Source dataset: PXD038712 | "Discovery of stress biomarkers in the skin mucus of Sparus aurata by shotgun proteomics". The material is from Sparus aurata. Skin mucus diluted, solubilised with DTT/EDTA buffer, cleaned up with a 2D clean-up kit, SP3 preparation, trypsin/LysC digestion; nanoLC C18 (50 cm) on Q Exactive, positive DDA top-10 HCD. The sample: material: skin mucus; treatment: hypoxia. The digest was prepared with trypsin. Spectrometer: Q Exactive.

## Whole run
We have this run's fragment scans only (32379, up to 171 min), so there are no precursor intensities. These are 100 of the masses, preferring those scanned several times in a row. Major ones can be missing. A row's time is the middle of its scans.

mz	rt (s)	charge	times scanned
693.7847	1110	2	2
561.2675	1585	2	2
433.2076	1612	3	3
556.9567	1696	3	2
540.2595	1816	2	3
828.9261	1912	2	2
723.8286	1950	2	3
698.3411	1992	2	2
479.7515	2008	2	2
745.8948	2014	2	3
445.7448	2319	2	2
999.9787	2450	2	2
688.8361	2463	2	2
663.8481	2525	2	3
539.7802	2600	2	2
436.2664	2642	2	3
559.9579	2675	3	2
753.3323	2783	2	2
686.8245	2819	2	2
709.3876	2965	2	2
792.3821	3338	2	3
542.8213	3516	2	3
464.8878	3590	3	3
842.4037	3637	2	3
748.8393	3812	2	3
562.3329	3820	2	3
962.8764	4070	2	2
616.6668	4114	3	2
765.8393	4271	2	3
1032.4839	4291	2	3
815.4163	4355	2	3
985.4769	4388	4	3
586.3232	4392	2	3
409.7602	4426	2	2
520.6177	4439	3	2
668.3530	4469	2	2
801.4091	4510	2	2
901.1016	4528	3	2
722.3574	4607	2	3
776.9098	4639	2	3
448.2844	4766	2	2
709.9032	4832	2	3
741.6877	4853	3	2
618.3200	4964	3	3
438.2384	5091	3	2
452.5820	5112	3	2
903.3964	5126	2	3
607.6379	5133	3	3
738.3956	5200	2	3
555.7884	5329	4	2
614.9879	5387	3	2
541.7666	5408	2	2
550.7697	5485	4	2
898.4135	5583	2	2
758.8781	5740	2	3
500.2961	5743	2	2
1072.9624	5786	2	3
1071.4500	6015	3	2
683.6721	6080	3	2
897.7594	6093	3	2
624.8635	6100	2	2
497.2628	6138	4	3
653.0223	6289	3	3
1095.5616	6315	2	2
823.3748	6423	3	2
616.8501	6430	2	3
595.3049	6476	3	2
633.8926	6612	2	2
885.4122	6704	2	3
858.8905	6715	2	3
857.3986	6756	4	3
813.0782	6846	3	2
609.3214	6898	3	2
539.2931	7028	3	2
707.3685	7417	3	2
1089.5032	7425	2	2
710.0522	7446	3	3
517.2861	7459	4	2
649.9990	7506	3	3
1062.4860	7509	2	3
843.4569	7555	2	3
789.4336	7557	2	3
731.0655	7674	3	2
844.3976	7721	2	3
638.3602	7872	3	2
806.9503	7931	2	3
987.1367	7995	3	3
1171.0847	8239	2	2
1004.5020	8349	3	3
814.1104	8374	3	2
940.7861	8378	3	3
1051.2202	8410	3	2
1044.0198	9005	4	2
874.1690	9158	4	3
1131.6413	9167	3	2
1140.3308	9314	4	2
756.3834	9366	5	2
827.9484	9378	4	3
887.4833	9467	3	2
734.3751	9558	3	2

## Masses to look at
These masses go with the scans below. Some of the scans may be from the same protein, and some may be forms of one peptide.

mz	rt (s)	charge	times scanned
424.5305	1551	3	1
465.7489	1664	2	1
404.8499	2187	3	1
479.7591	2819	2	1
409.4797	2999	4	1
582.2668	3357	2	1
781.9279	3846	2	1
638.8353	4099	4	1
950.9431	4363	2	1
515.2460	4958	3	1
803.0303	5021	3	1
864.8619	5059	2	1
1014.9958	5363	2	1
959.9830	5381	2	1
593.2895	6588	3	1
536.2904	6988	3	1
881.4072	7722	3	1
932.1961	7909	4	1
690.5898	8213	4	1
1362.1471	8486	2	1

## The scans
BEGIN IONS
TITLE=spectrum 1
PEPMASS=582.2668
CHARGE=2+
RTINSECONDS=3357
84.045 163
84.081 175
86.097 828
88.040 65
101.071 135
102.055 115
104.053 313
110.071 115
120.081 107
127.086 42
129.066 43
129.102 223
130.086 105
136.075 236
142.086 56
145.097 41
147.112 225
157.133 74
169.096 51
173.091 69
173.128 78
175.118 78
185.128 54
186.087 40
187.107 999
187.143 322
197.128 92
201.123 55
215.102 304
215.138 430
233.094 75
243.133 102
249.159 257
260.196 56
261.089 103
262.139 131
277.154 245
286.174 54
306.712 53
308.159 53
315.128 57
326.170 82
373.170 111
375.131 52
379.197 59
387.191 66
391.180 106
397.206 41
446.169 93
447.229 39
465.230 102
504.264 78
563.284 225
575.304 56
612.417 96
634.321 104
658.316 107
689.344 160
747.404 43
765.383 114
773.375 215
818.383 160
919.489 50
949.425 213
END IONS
Leading candidate: DVMENAIEDK
Posterior probability: 0.99
Source protein: Syntaxin binding protein 2 (STXBP2, A0A671X9Q9)
Matched peaks: [(84.045, "immonium E-H2O"), (84.081, "immonium K-NH3"), (86.097, "immonium L/I"), (88.040, "a1"), (102.055, "immonium E"), (104.053, "immonium M"), (129.102, "y1-H2O"), (130.086, "y1-NH3"), (147.112, "y1"), (157.133, "int(AI-CO)"), (185.128, "int(AI)"), (186.087, "int(NA)"), (187.107, "a2"), (215.102, "b2"), (233.094, "int(ME-CO)"), (261.089, "int(ME)"), (262.139, "y2"), (315.128, "int(ENA)"), (373.170, "y3-H2O"), (375.131, "int(MEN)"), (391.180, "y3"), (446.169, "int(MENA)"), (504.264, "y4"), (575.304, "y5"), (689.344, "y6"), (818.383, "y7"), (949.425, "y8")]
Probable second peptide in the scan: EITALAPSTMK (2+, m/z 581.31): b2 243.133, y3 379.197, y5 563.284, y6 634.321, y7 747.404, y9 919.489

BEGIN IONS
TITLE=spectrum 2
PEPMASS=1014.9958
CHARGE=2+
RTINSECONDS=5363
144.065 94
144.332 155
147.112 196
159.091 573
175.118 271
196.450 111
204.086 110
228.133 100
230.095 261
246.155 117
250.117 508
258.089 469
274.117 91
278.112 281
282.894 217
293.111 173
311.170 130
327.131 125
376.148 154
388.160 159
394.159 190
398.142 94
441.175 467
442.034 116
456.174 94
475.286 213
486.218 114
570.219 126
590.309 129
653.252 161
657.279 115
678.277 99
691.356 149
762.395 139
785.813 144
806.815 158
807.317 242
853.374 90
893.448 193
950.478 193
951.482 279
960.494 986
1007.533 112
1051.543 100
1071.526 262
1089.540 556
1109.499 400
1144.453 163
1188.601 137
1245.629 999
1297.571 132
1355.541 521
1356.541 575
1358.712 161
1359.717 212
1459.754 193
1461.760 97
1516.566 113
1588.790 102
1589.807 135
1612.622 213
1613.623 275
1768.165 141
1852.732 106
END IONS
Leading candidate: NYYETLGVEPTATDSQIK
Posterior probability: 0.99
Source protein: DnaJ homolog subfamily B member 9 (LOC115583652, A0A671Y6V4)
Matched peaks: [(147.112, "y1"), (250.117, "a2"), (278.112, "b2"), (376.148, "int(YET-H2O)"), (394.159, "int(YET)"), (441.175, "b3"), (456.174, "int(YYE)"), (475.286, "y4"), (486.218, "int(PTATD)"), (570.219, "b4"), (590.309, "y5"), (653.252, "b5-H2O"), (691.356, "y6"), (762.395, "y7"), (960.494, "y9"), (1071.526, "y10-H2O"), (1089.540, "y10"), (1188.601, "y11"), (1245.629, "y12"), (1358.712, "y13"), (1359.717, "y13 M+1"), (1459.754, "y14"), (1588.790, "y15"), (1589.807, "y15 M+1")]

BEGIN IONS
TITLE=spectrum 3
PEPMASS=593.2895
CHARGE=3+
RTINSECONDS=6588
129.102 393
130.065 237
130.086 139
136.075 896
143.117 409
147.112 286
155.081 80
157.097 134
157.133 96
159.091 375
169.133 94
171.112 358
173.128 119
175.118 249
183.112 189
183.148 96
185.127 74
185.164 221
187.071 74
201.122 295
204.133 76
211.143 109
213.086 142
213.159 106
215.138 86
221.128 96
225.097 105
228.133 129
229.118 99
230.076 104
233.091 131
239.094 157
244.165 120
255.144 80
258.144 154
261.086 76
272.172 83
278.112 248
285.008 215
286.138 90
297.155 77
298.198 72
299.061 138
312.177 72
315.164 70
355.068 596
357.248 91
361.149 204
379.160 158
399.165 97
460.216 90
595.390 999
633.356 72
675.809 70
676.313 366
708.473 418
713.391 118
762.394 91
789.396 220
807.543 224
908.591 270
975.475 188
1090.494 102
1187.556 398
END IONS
Leading candidate: VALGSYPDWLSNYHR
Posterior probability: 0.90
Source protein: FAD synthase (FLAD1, A0A671W929)
Matched peaks: [(136.075, "immonium Y"), (143.117, "a2"), (159.091, "immonium W"), (171.112, "b2"), (175.118, "y1"), (258.144, "int(LGS)"), (297.155, "int(LSN-H2O)"), (312.177, "y2"), (315.164, "int(LSN)"), (399.165, "int(PDW)"), (675.809, "y10^2"), (676.313, "y5"), (789.396, "y6"), (975.475, "y7"), (1090.494, "y8"), (1187.556, "y9")]

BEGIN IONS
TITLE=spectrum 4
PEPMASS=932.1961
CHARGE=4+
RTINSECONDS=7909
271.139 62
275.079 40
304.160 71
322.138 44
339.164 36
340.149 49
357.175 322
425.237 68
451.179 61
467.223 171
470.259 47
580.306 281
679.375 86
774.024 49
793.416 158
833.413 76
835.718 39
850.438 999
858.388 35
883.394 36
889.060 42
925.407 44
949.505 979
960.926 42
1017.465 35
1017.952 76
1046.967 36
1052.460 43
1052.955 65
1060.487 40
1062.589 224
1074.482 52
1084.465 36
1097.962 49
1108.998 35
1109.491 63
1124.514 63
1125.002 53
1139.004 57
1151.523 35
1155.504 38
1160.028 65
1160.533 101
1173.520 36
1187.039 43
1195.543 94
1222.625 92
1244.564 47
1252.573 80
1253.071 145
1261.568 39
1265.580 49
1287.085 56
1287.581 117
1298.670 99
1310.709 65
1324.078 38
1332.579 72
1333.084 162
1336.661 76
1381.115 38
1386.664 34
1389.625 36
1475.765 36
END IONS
Leading candidate: LNELNDEQYQIVHQHEEQAANC[Carbamidomethyl]IVGNVLYER
Posterior probability: 0.99
Source protein: Glycogen debranching enzyme (AGL, A0A671UFB2)
Matched peaks: [(271.139, "int(QAA)"), (275.079, "int(NC[Carbamidomethyl])"), (304.160, "y2"), (339.164, "b3-H2O"), (340.149, "b3-NH3"), (357.175, "b3"), (467.223, "y3"), (470.259, "b4"), (580.306, "y4"), (679.375, "y5"), (793.416, "y6"), (833.413, "y7-NH3"), (850.438, "y7"), (949.505, "y8"), (1060.487, "b17^2"), (1062.589, "y9"), (1124.514, "b18^2"), (1151.523, "b19-NH3^2"), (1160.028, "b19^2"), (1160.533, "b19^2 M+1"), (1187.039, "b20-NH3^2"), (1195.543, "b20^2"), (1222.625, "y10"), (1252.573, "b21^2"), (1253.071, "b21^2 M+1"), (1324.078, "b22-NH3^2"), (1332.579, "b22^2"), (1333.084, "b22^2 M+1"), (1336.661, "y11")]

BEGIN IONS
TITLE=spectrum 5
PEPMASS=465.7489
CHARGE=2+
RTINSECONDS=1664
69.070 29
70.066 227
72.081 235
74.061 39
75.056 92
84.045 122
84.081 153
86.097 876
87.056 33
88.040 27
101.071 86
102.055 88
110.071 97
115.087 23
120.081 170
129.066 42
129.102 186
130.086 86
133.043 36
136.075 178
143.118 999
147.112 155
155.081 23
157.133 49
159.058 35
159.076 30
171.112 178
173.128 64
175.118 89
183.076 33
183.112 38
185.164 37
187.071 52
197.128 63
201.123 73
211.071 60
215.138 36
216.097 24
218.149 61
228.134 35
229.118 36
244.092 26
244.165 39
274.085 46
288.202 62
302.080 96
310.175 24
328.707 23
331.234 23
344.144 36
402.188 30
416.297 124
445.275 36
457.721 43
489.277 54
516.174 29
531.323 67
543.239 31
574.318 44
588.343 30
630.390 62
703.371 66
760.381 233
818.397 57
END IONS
Leading candidate: GIGEENLAK
Posterior probability: 0.99
Source protein: Syntaxin binding protein 2 (STXBP2, A0A671X9Q9)
Matched peaks: [(84.045, "immonium E-H2O"), (84.081, "immonium K-NH3"), (86.097, "immonium L/I"), (87.056, "immonium N"), (102.055, "immonium E"), (129.102, "y1-H2O"), (130.086, "y1-NH3"), (143.118, "a2"), (147.112, "y1"), (159.076, "int(GE-CO)"), (171.112, "b2"), (187.071, "int(GE)"), (201.123, "y2-NH3"), (216.097, "int(EN-CO)"), (218.149, "y2"), (228.134, "b3"), (244.092, "int(EN)"), (331.234, "y3"), (445.275, "y4"), (574.318, "y5"), (760.381, "y7")]
Probable second peptide in the scan: IDDVVNTR (2+, m/z 466.25): y1 175.118, b2 229.118, b3 344.144, y4 489.277, y5 588.343, y6 703.371, y7 818.397

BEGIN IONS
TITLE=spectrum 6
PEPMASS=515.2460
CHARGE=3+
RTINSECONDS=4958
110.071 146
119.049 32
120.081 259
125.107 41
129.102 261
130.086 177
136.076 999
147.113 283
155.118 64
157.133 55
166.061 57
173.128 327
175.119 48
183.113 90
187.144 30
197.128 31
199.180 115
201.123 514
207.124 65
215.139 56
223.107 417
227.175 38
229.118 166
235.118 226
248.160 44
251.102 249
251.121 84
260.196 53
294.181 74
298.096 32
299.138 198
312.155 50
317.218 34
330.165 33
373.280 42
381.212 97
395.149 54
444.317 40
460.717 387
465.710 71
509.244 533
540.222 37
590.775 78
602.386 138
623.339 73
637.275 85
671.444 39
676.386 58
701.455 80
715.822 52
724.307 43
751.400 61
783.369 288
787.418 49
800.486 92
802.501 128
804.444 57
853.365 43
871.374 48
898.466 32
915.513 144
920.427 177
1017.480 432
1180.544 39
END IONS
Leading candidate: LSYYPHC[Carbamidomethyl]LESFK
Posterior probability: 0.99
Source protein: Glycine N-methyltransferase (GNMT, A0A671WPK4)
Matched peaks: [(110.071, "immonium H"), (120.081, "immonium F"), (129.102, "y1-H2O"), (130.086, "y1-NH3"), (136.076, "immonium Y"), (147.113, "y1"), (173.128, "a2"), (183.113, "b2-H2O"), (201.123, "b2"), (207.124, "int(PH-CO)"), (223.107, "int(SY-CO)"), (235.118, "int(PH)"), (251.102, "int(SY)"), (294.181, "y2"), (298.096, "int(HC[Carbamidomethyl])"), (381.212, "y3"), (395.149, "int(PHC[Carbamidomethyl])"), (460.717, "y7^2"), (509.244, "y8^2"), (540.222, "int(HC[Carbamidomethyl]LE)"), (590.775, "y9^2"), (623.339, "y5"), (637.275, "int(PHC[Carbamidomethyl]LE)"), (715.822, "y11^2"), (724.307, "int(PHC[Carbamidomethyl]LES)"), (783.369, "y6"), (920.427, "y7"), (1017.480, "y8"), (1180.544, "y9")]
Probable second peptide in the scan: DLTVATIAVK (2+, m/z 515.81): b2 229.118, y3 317.218, b3 330.165, y6 602.386, y7 701.455, y8 802.501

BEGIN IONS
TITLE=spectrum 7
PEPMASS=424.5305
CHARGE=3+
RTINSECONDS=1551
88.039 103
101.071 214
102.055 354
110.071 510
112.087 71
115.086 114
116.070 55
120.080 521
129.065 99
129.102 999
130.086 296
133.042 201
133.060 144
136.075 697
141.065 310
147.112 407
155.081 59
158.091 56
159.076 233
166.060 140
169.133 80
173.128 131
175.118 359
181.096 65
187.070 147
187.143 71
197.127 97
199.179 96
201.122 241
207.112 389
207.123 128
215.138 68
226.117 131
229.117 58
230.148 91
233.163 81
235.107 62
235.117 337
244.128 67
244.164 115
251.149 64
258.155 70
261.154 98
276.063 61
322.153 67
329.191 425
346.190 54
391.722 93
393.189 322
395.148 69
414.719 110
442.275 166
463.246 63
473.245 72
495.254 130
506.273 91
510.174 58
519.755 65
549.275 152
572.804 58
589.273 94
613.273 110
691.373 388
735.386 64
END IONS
Leading candidate: ADC[Carbamidomethyl]PHPVSFNK
Posterior probability: 0.90
Source protein: Trafficking protein particle complex subunit 11 (TRAPPC11, A0A671V6Y8)
Matched peaks: [(88.039, "immonium D"), (110.071, "immonium H"), (120.080, "immonium F"), (129.102, "y1-H2O"), (130.086, "y1-NH3"), (133.042, "immonium C(cam)"), (147.112, "y1"), (159.076, "a2"), (187.070, "b2"), (244.128, "y2-NH3"), (261.154, "y2"), (346.190, "y6^2"), (395.148, "int(C[Carbamidomethyl]PH)"), (414.719, "y7^2"), (463.246, "y8^2"), (495.254, "y4"), (510.174, "int(DC[Carbamidomethyl]PH)"), (691.373, "y6")]

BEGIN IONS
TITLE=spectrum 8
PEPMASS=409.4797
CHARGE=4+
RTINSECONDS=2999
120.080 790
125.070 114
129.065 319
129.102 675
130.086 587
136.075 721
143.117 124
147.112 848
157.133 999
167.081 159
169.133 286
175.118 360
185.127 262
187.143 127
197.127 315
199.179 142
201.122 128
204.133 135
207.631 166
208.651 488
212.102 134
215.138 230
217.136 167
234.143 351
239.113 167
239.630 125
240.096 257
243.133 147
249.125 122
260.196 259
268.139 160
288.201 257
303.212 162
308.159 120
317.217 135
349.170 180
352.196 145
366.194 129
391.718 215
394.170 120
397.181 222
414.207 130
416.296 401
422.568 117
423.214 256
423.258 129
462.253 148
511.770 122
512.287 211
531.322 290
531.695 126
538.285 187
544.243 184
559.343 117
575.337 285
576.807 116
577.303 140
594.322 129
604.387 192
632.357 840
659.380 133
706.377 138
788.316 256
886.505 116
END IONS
Leading candidate: QQILEHNLQDIRK
Posterior probability: 0.99
Source protein: Signal transducer and activator of transcription (STAT3, A0A671XUB0)
Matched peaks: [(129.102, "y1-H2O"), (130.086, "y1-NH3"), (147.112, "y1"), (208.651, "y3^2"), (239.113, "b2-H2O"), (240.096, "b2-NH3"), (303.212, "y2"), (352.196, "b3-H2O"), (366.194, "b6-H2O^2"), (416.296, "y3"), (422.568, "y10^3"), (423.214, "b7-H2O^2"), (512.287, "y8^2"), (531.322, "y4"), (576.807, "y9^2"), (594.322, "b5-H2O"), (659.380, "y5"), (886.505, "y7")]
Probable second peptide in the scan: ALGLIDSK (2+, m/z 408.74): b2 185.127, y2 234.143, y3 349.170, y4 462.253, y5 575.337, y6 632.357

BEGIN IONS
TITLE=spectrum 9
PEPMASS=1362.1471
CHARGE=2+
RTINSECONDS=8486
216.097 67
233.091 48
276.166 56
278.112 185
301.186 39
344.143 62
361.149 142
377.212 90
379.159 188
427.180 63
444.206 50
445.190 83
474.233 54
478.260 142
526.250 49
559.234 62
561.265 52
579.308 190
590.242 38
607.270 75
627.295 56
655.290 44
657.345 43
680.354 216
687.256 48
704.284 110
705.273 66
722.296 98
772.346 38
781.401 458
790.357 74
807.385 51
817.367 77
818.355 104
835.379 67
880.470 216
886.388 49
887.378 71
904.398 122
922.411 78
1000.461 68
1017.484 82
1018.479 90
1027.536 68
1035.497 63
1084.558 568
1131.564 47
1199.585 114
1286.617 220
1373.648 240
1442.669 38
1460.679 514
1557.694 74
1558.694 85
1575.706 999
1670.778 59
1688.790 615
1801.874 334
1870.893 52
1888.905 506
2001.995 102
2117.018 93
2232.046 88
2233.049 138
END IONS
Leading candidate: none found

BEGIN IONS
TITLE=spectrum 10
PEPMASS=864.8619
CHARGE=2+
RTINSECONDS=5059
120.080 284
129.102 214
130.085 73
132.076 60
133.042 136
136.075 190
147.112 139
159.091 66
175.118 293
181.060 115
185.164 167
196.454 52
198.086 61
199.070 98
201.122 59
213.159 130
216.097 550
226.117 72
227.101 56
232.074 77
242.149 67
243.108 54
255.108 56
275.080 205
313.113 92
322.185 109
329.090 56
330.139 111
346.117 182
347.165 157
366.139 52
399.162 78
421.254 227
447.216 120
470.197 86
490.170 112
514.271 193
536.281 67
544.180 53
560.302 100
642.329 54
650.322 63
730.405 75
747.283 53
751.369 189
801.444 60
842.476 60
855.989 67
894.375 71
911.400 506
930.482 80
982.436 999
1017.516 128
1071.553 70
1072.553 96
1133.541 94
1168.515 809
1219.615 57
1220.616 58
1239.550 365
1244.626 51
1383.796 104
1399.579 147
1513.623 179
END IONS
Leading candidate: SQNC[Carbamidomethyl]AWAC[Carbamidomethyl]TNDVFR
Posterior probability: 0.99
Source protein: NTF2-related export protein (LOC115578888, A0A671U1T9)
Matched peaks: [(120.080, "immonium F"), (133.042, "immonium C(cam)"), (159.091, "immonium W"), (175.118, "y1"), (198.086, "b2-H2O"), (199.070, "b2-NH3"), (216.097, "b2"), (232.074, "int(C[Carbamidomethyl]A)"), (243.108, "int(QN)"), (275.080, "int(NC[Carbamidomethyl])"), (313.113, "b3-NH3"), (322.185, "y2"), (330.139, "b3"), (346.117, "int(NC[Carbamidomethyl]A)"), (421.254, "y3"), (490.170, "b4"), (536.281, "y4"), (544.180, "b5-NH3"), (650.322, "y5"), (747.283, "b6"), (751.369, "y6"), (894.375, "y7-NH3"), (911.400, "y7"), (982.436, "y8"), (1168.515, "y9"), (1239.550, "y10"), (1399.579, "y11"), (1513.623, "y12")]

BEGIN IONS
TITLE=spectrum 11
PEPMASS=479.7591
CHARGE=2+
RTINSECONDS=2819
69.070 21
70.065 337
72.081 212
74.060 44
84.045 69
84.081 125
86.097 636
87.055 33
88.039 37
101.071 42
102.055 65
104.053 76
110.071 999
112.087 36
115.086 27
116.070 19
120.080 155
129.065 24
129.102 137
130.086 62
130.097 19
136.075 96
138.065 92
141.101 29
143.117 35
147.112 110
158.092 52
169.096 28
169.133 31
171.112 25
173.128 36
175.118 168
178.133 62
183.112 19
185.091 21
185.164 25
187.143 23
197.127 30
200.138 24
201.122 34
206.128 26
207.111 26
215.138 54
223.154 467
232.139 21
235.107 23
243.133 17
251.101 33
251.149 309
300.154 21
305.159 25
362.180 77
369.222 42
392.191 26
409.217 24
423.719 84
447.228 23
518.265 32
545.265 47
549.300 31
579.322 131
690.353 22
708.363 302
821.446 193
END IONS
Leading candidate: HLEGISFR
Posterior probability: 0.99
Source protein: Glycogen debranching enzyme (AGL, A0A671UFB2)
Matched peaks: [(84.045, "immonium E-H2O"), (86.097, "immonium L/I"), (102.055, "immonium E"), (110.071, "immonium H"), (112.087, "immonium R-NH3"), (120.080, "immonium F"), (143.117, "int(GI-CO)"), (158.092, "y1-NH3"), (171.112, "int(GI)"), (173.128, "int(IS-CO)"), (175.118, "y1"), (183.112, "int(IS-H2O)"), (201.122, "int(IS)"), (207.111, "int(SF-CO)"), (215.138, "int(LE-CO)"), (223.154, "a2"), (235.107, "int(SF)"), (243.133, "int(LE)"), (251.149, "b2"), (300.154, "int(LEG)"), (305.159, "y2-NH3"), (362.180, "b3-H2O"), (392.191, "y3-NH3"), (409.217, "y3"), (579.322, "y5"), (690.353, "y6-H2O"), (708.363, "y6"), (821.446, "y7")]

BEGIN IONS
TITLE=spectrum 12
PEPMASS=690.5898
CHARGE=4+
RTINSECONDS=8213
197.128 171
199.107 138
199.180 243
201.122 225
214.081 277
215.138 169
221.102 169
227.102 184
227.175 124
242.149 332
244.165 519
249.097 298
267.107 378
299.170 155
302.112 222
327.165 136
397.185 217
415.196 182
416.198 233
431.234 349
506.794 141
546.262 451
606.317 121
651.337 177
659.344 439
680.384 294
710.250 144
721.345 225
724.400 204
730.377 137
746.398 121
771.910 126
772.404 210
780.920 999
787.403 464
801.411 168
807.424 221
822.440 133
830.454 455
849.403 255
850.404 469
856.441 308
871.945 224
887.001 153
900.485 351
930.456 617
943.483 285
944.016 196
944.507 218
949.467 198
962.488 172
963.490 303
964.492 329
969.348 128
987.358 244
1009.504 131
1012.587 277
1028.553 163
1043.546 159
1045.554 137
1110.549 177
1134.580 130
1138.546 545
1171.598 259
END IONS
Leading candidate: EHPEC[Carbamidomethyl]GYNLVNSPHLRPAWVLDR
Posterior probability: 0.90
Source protein: Glycogen debranching enzyme (AGL, A0A671UFB2)
Matched peaks: [(249.097, "b2-H2O"), (267.107, "b2"), (680.384, "y11^2"), (710.250, "b6"), (771.910, "y13-H2O^2"), (772.404, "y13-NH3^2"), (780.920, "y13^2"), (830.454, "y14^2"), (887.001, "y15^2"), (944.016, "y16^2"), (969.348, "b8-H2O"), (987.358, "b8"), (1045.554, "y18-NH3^2")]

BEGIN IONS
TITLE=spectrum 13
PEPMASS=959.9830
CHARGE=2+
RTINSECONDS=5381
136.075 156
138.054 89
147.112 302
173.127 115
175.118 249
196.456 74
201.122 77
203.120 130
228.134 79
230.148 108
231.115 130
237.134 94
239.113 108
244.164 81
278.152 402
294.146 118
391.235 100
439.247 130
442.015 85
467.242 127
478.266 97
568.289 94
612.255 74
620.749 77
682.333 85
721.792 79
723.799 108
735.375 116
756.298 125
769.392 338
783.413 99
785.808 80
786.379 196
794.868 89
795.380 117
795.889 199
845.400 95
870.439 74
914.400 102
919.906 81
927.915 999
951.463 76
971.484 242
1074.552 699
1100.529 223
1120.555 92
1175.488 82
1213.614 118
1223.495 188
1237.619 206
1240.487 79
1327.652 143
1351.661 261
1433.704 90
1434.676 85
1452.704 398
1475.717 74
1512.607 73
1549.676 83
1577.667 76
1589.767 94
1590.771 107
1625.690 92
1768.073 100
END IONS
Leading candidate: VMVHTNYPLEGQVFER
Posterior probability: 0.90
Source protein: Glycogen debranching enzyme (AGL, A0A671UFB2)
Matched peaks: [(136.075, "immonium Y"), (175.118, "y1"), (203.120, "a2"), (231.115, "b2"), (439.247, "a4"), (467.242, "b4"), (568.289, "b5"), (682.333, "b6"), (735.375, "y6"), (786.379, "y13-H2O^2"), (795.380, "y13^2"), (845.400, "b7"), (951.463, "precursor-NH3^2"), (1074.552, "y9"), (1237.619, "y10"), (1351.661, "y11"), (1452.704, "y12"), (1589.767, "y13"), (1590.771, "y13 M+1")]

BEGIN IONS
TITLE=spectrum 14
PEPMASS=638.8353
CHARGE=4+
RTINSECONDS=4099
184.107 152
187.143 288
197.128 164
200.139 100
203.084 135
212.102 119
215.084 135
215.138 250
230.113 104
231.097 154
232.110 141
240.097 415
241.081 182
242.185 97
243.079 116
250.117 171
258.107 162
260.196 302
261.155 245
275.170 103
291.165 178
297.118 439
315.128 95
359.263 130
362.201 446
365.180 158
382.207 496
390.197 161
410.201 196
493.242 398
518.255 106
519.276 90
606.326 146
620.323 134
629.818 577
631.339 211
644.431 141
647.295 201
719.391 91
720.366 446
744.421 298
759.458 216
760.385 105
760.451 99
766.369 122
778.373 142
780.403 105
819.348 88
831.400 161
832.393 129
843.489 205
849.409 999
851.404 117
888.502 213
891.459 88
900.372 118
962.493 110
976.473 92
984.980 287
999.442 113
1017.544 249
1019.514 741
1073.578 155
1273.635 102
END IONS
Leading candidate: LTAGLKPGQDANLSQTTHVTLDGSK
Posterior probability: 0.90
Source protein: Trafficking protein particle complex subunit 11 (TRAPPC11, A0A671V6Y8)
Matched peaks: [(187.143, "a2"), (197.128, "b2-H2O"), (215.138, "b2"), (291.165, "y3"), (519.276, "y5"), (620.323, "y6"), (719.391, "y7"), (976.473, "y19-NH3^2"), (984.980, "y19^2"), (1273.635, "y12")]
Probable second peptide in the scan: EQGIENIMTGGK (2+, m/z 638.81): b2 258.107, y3 261.155, b3 315.128, y4 362.201, y5 493.242, y6 606.326, y7 720.366, y8 849.409, y9 962.493, y10 1019.514

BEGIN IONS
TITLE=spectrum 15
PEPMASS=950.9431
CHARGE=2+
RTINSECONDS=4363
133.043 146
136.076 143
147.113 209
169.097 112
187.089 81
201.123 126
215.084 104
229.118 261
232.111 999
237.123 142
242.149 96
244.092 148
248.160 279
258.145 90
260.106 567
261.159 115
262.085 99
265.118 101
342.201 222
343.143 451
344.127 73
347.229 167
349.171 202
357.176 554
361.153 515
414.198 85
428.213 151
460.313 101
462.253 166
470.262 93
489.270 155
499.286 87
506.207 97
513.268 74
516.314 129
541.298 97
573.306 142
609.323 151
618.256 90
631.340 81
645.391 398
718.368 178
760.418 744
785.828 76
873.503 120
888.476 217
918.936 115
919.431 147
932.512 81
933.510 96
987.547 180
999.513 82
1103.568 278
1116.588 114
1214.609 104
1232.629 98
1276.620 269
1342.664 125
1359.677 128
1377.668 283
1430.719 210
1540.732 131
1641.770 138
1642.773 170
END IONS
Leading candidate: no confident match
Some peaks fit a peptide that may have been co-isolated: LDQLAQQSQGLSDQLQK (2+, m/z 950.49): y1 147.113, b2 229.118, b3 357.176, b4 470.262, y4 516.314, b5 541.298, y5 631.340, y6 718.368, y8 888.476, y10 1103.568, y13 1430.719

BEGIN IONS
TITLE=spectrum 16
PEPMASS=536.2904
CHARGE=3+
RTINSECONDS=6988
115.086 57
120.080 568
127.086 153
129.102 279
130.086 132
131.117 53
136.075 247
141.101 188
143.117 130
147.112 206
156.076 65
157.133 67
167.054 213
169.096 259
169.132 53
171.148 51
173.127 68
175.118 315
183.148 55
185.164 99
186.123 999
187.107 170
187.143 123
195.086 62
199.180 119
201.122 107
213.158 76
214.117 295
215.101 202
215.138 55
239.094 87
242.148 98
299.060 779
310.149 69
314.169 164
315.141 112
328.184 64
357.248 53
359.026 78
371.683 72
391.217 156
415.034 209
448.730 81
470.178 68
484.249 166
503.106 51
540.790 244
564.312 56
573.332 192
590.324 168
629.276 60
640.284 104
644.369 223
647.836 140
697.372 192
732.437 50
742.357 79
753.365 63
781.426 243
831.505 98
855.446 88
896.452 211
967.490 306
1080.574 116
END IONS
Leading candidate: NVVDVLADHAGELVR
Posterior probability: 0.99
Source protein: Runt-related transcription factor (RUNX3, A0A671WDT9)
Matched peaks: [(175.118, "y1"), (186.123, "a2"), (214.117, "b2"), (314.169, "int(VVD)"), (328.184, "int(DVL)"), (391.217, "y7^2"), (448.730, "y8^2"), (484.249, "y9^2"), (540.790, "y10^2"), (573.332, "y5"), (590.324, "y11^2"), (644.369, "y6"), (647.836, "y12^2"), (697.372, "y13^2"), (781.426, "y7"), (896.452, "y8"), (967.490, "y9"), (1080.574, "y10")]

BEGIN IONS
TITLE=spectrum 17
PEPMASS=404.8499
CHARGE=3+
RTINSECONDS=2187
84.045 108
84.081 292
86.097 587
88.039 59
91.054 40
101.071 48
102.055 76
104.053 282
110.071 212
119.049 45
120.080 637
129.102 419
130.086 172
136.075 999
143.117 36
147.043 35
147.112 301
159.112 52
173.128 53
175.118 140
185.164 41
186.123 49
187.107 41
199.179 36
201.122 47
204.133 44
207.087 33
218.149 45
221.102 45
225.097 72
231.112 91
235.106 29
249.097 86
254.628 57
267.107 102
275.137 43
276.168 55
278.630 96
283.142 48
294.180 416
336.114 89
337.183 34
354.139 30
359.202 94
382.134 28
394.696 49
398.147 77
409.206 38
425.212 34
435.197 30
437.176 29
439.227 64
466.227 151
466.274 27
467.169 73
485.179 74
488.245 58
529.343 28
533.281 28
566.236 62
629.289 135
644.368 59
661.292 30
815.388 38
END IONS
Leading candidate: MEHSVYGDFK
Posterior probability: 0.99
Source protein: Glycine N-methyltransferase (GNMT, A0A671WPK4)
Matched peaks: [(84.045, "immonium E-H2O"), (84.081, "immonium K-NH3"), (88.039, "immonium D"), (102.055, "immonium E"), (104.053, "immonium M"), (110.071, "immonium H"), (120.080, "immonium F"), (129.102, "y1-H2O"), (130.086, "y1-NH3"), (136.075, "immonium Y"), (147.112, "y1"), (159.112, "int(SV-CO)"), (187.107, "int(SV)"), (207.087, "int(HS-H2O)"), (225.097, "int(HS)"), (249.097, "int(EH-H2O)"), (267.107, "int(EH)"), (276.168, "y2-H2O"), (294.180, "y2"), (354.139, "int(EHS)"), (398.147, "b3"), (409.206, "y3"), (466.227, "y4"), (467.169, "b4-H2O"), (485.179, "b4"), (566.236, "b5-H2O"), (629.289, "y5"), (815.388, "y7")]

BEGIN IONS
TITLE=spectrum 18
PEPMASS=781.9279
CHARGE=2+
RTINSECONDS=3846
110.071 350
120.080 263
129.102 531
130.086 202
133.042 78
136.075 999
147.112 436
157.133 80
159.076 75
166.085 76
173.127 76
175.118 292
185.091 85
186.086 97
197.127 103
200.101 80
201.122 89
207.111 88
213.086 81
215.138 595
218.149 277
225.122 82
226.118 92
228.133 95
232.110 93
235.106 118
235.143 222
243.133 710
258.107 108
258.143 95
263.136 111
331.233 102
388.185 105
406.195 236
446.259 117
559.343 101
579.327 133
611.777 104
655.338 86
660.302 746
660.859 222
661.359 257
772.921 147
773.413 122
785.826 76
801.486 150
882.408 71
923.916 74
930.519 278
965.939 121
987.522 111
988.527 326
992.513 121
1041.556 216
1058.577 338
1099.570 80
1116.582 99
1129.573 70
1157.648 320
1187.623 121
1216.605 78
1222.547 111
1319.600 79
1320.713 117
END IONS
Leading candidate: ELYVQENKLDLAK
Posterior probability: 0.99
Source protein: 3'-phosphoadenosine 5'-phosphosulfate synthase 1 (PAPSS1, A0A671WZ79)
Matched peaks: [(129.102, "y1-H2O"), (130.086, "y1-NH3"), (136.075, "immonium Y"), (147.112, "y1"), (201.122, "y2-NH3"), (215.138, "a2"), (218.149, "y2"), (225.122, "b2-H2O"), (228.133, "int(VQ)"), (235.143, "int(YV-CO)"), (243.133, "b2"), (258.107, "int(QE)"), (263.136, "int(YV)"), (331.233, "y3"), (388.185, "b3-H2O"), (406.195, "b3"), (446.259, "y4"), (559.343, "y5"), (579.327, "y10^2"), (660.859, "y11^2"), (661.359, "y11^2 M+1"), (772.921, "precursor-H2O^2"), (773.413, "precursor-NH3^2"), (801.486, "y7"), (930.519, "y8"), (1041.556, "y9-NH3"), (1058.577, "y9"), (1099.570, "b9-H2O"), (1157.648, "y10"), (1320.713, "y11")]

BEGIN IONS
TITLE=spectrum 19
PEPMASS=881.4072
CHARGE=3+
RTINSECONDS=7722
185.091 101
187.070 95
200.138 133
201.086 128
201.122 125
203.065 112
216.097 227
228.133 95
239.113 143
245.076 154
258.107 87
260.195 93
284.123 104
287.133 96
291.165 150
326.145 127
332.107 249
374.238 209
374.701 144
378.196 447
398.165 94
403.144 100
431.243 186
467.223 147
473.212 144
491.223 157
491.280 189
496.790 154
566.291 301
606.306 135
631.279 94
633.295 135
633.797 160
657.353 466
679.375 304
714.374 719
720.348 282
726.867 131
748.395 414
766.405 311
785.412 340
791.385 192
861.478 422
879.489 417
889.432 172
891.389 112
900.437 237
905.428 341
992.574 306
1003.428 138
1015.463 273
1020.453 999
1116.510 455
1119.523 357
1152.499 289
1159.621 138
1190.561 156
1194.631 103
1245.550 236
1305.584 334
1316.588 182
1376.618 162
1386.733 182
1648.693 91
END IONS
Leading candidate: ADEGYVLGQQRASDEDYYRHNR
Posterior probability: 0.60
Source protein: Syndecan/Neurexin domain-containing protein (A0A671VY95), if the peptide is right
Matched peaks: [(187.070, "b2"), (1152.499, "y8")]

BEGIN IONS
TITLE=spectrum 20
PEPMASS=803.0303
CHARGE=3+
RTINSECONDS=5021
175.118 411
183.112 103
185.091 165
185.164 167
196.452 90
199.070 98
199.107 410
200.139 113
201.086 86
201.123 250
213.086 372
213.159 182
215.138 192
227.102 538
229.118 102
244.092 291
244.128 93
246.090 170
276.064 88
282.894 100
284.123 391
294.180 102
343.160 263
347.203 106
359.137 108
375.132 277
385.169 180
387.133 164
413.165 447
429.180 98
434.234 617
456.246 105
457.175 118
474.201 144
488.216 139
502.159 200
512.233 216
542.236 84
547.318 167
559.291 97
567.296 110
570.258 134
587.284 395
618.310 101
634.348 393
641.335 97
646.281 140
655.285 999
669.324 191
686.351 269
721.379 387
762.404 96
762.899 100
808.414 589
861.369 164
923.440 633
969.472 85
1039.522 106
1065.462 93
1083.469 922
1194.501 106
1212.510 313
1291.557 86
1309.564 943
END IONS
Leading candidate: VLMNEVPDAEPEC[Carbamidomethyl]DSSSISTAR
Posterior probability: 0.99
Source protein: Trafficking protein particle complex subunit 11 (TRAPPC11, A0A671V6Y8)
Matched peaks: [(175.118, "y1"), (183.112, "int(SI-H2O)"), (185.091, "int(PD-CO)"), (185.164, "a2"), (199.107, "int(EP-CO)"), (201.086, "int(AE)"), (201.123, "int(SI)"), (213.086, "int(PD)"), (213.159, "b2"), (227.102, "int(EP)"), (229.118, "int(EV)"), (244.092, "int(NE)"), (246.090, "int(MN)"), (276.064, "int(C[Carbamidomethyl]D)"), (284.123, "int(PDA)"), (343.160, "int(NEV)"), (347.203, "y3"), (375.132, "int(MNE)"), (387.133, "int(PEC[Carbamidomethyl])"), (413.165, "int(PDAE)"), (434.234, "y4"), (474.201, "int(MNEV)"), (488.216, "int(LMNE)"), (502.159, "int(PEC[Carbamidomethyl]D)"), (542.236, "y10^2"), (547.318, "y5"), (559.291, "a5"), (570.258, "b5-NH3"), (587.284, "b5"), (634.348, "y6"), (646.281, "y12-H2O^2"), (655.285, "y12^2"), (669.324, "b6-NH3"), (686.351, "b6"), (721.379, "y7"), (808.414, "y8"), (861.369, "y16^2"), (923.440, "y9"), (969.472, "b9"), (1065.462, "y10-H2O"), (1083.469, "y10"), (1194.501, "y11-H2O"), (1212.510, "y11"), (1291.557, "y12-H2O"), (1309.564, "y12")]

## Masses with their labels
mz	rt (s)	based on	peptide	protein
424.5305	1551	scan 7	ADC[Carbamidomethyl]PHPVSFNK	TRAPPC11
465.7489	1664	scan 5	GIGEENLAK	STXBP2
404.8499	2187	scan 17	MEHSVYGDFK	GNMT
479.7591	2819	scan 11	HLEGISFR	AGL
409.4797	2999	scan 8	QQILEHNLQDIRK	STAT3
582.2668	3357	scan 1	DVMENAIEDK	STXBP2
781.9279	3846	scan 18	ELYVQENKLDLAK	PAPSS1
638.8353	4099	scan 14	LTAGLKPGQDANLSQTTHVTLDGSK	TRAPPC11
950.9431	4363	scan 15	unknown	-
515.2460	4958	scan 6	LSYYPHC[Carbamidomethyl]LESFK	GNMT
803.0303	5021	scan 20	VLMNEVPDAEPEC[Carbamidomethyl]DSSSISTAR	TRAPPC11
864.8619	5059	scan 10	SQNC[Carbamidomethyl]AWAC[Carbamidomethyl]TNDVFR	NTF2-related export protein (A0A671U1T9)
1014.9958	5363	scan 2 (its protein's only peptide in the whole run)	NYYETLGVEPTATDSQIK	DnaJ homolog subfamily B member 9 (A0A671Y6V4) (rests on one peptide)
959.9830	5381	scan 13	VMVHTNYPLEGQVFER	AGL
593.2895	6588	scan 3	VALGSYPDWLSNYHR	FLAD1
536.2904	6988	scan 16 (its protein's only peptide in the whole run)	NVVDVLADHAGELVR	RUNX3 (rests on one peptide)
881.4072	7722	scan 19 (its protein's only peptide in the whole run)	ADEGYVLGQQRASDEDYYRHNR (uncertain)	Syndecan/Neurexin domain-containing protein (A0A671VY95), if the peptide is right (rests on one peptide)
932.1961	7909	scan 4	LNELNDEQYQIVHQHEEQAANC[Carbamidomethyl]IVGNVLYER	AGL
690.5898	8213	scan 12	EHPEC[Carbamidomethyl]GYNLVNSPHLRPAWVLDR	AGL
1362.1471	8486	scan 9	unknown	-

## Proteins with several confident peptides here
- Scans 1 and 5: 2 peptides of Syntaxin binding protein 2 (STXBP2, A0A671X9Q9). These scans cover residues 441-449 and 506-515 of its 616 residues.
- Scans 4, 11, 12 and 13: 4 peptides of Glycogen debranching enzyme (AGL, A0A671UFB2). These scans cover residues 52-67, 239-261, 388-418 and 1221-1228 of its 1542 residues.
- Scans 6 and 17: 2 peptides of Glycine N-methyltransferase (GNMT, A0A671WPK4). These scans cover residues 243-254 and 265-274 of its 295 residues.
- Scans 7, 14 and 20: 3 peptides of Trafficking protein particle complex subunit 11 (TRAPPC11, A0A671V6Y8). These scans cover residues 539-560, 611-621 and 778-802 of its 1122 residues.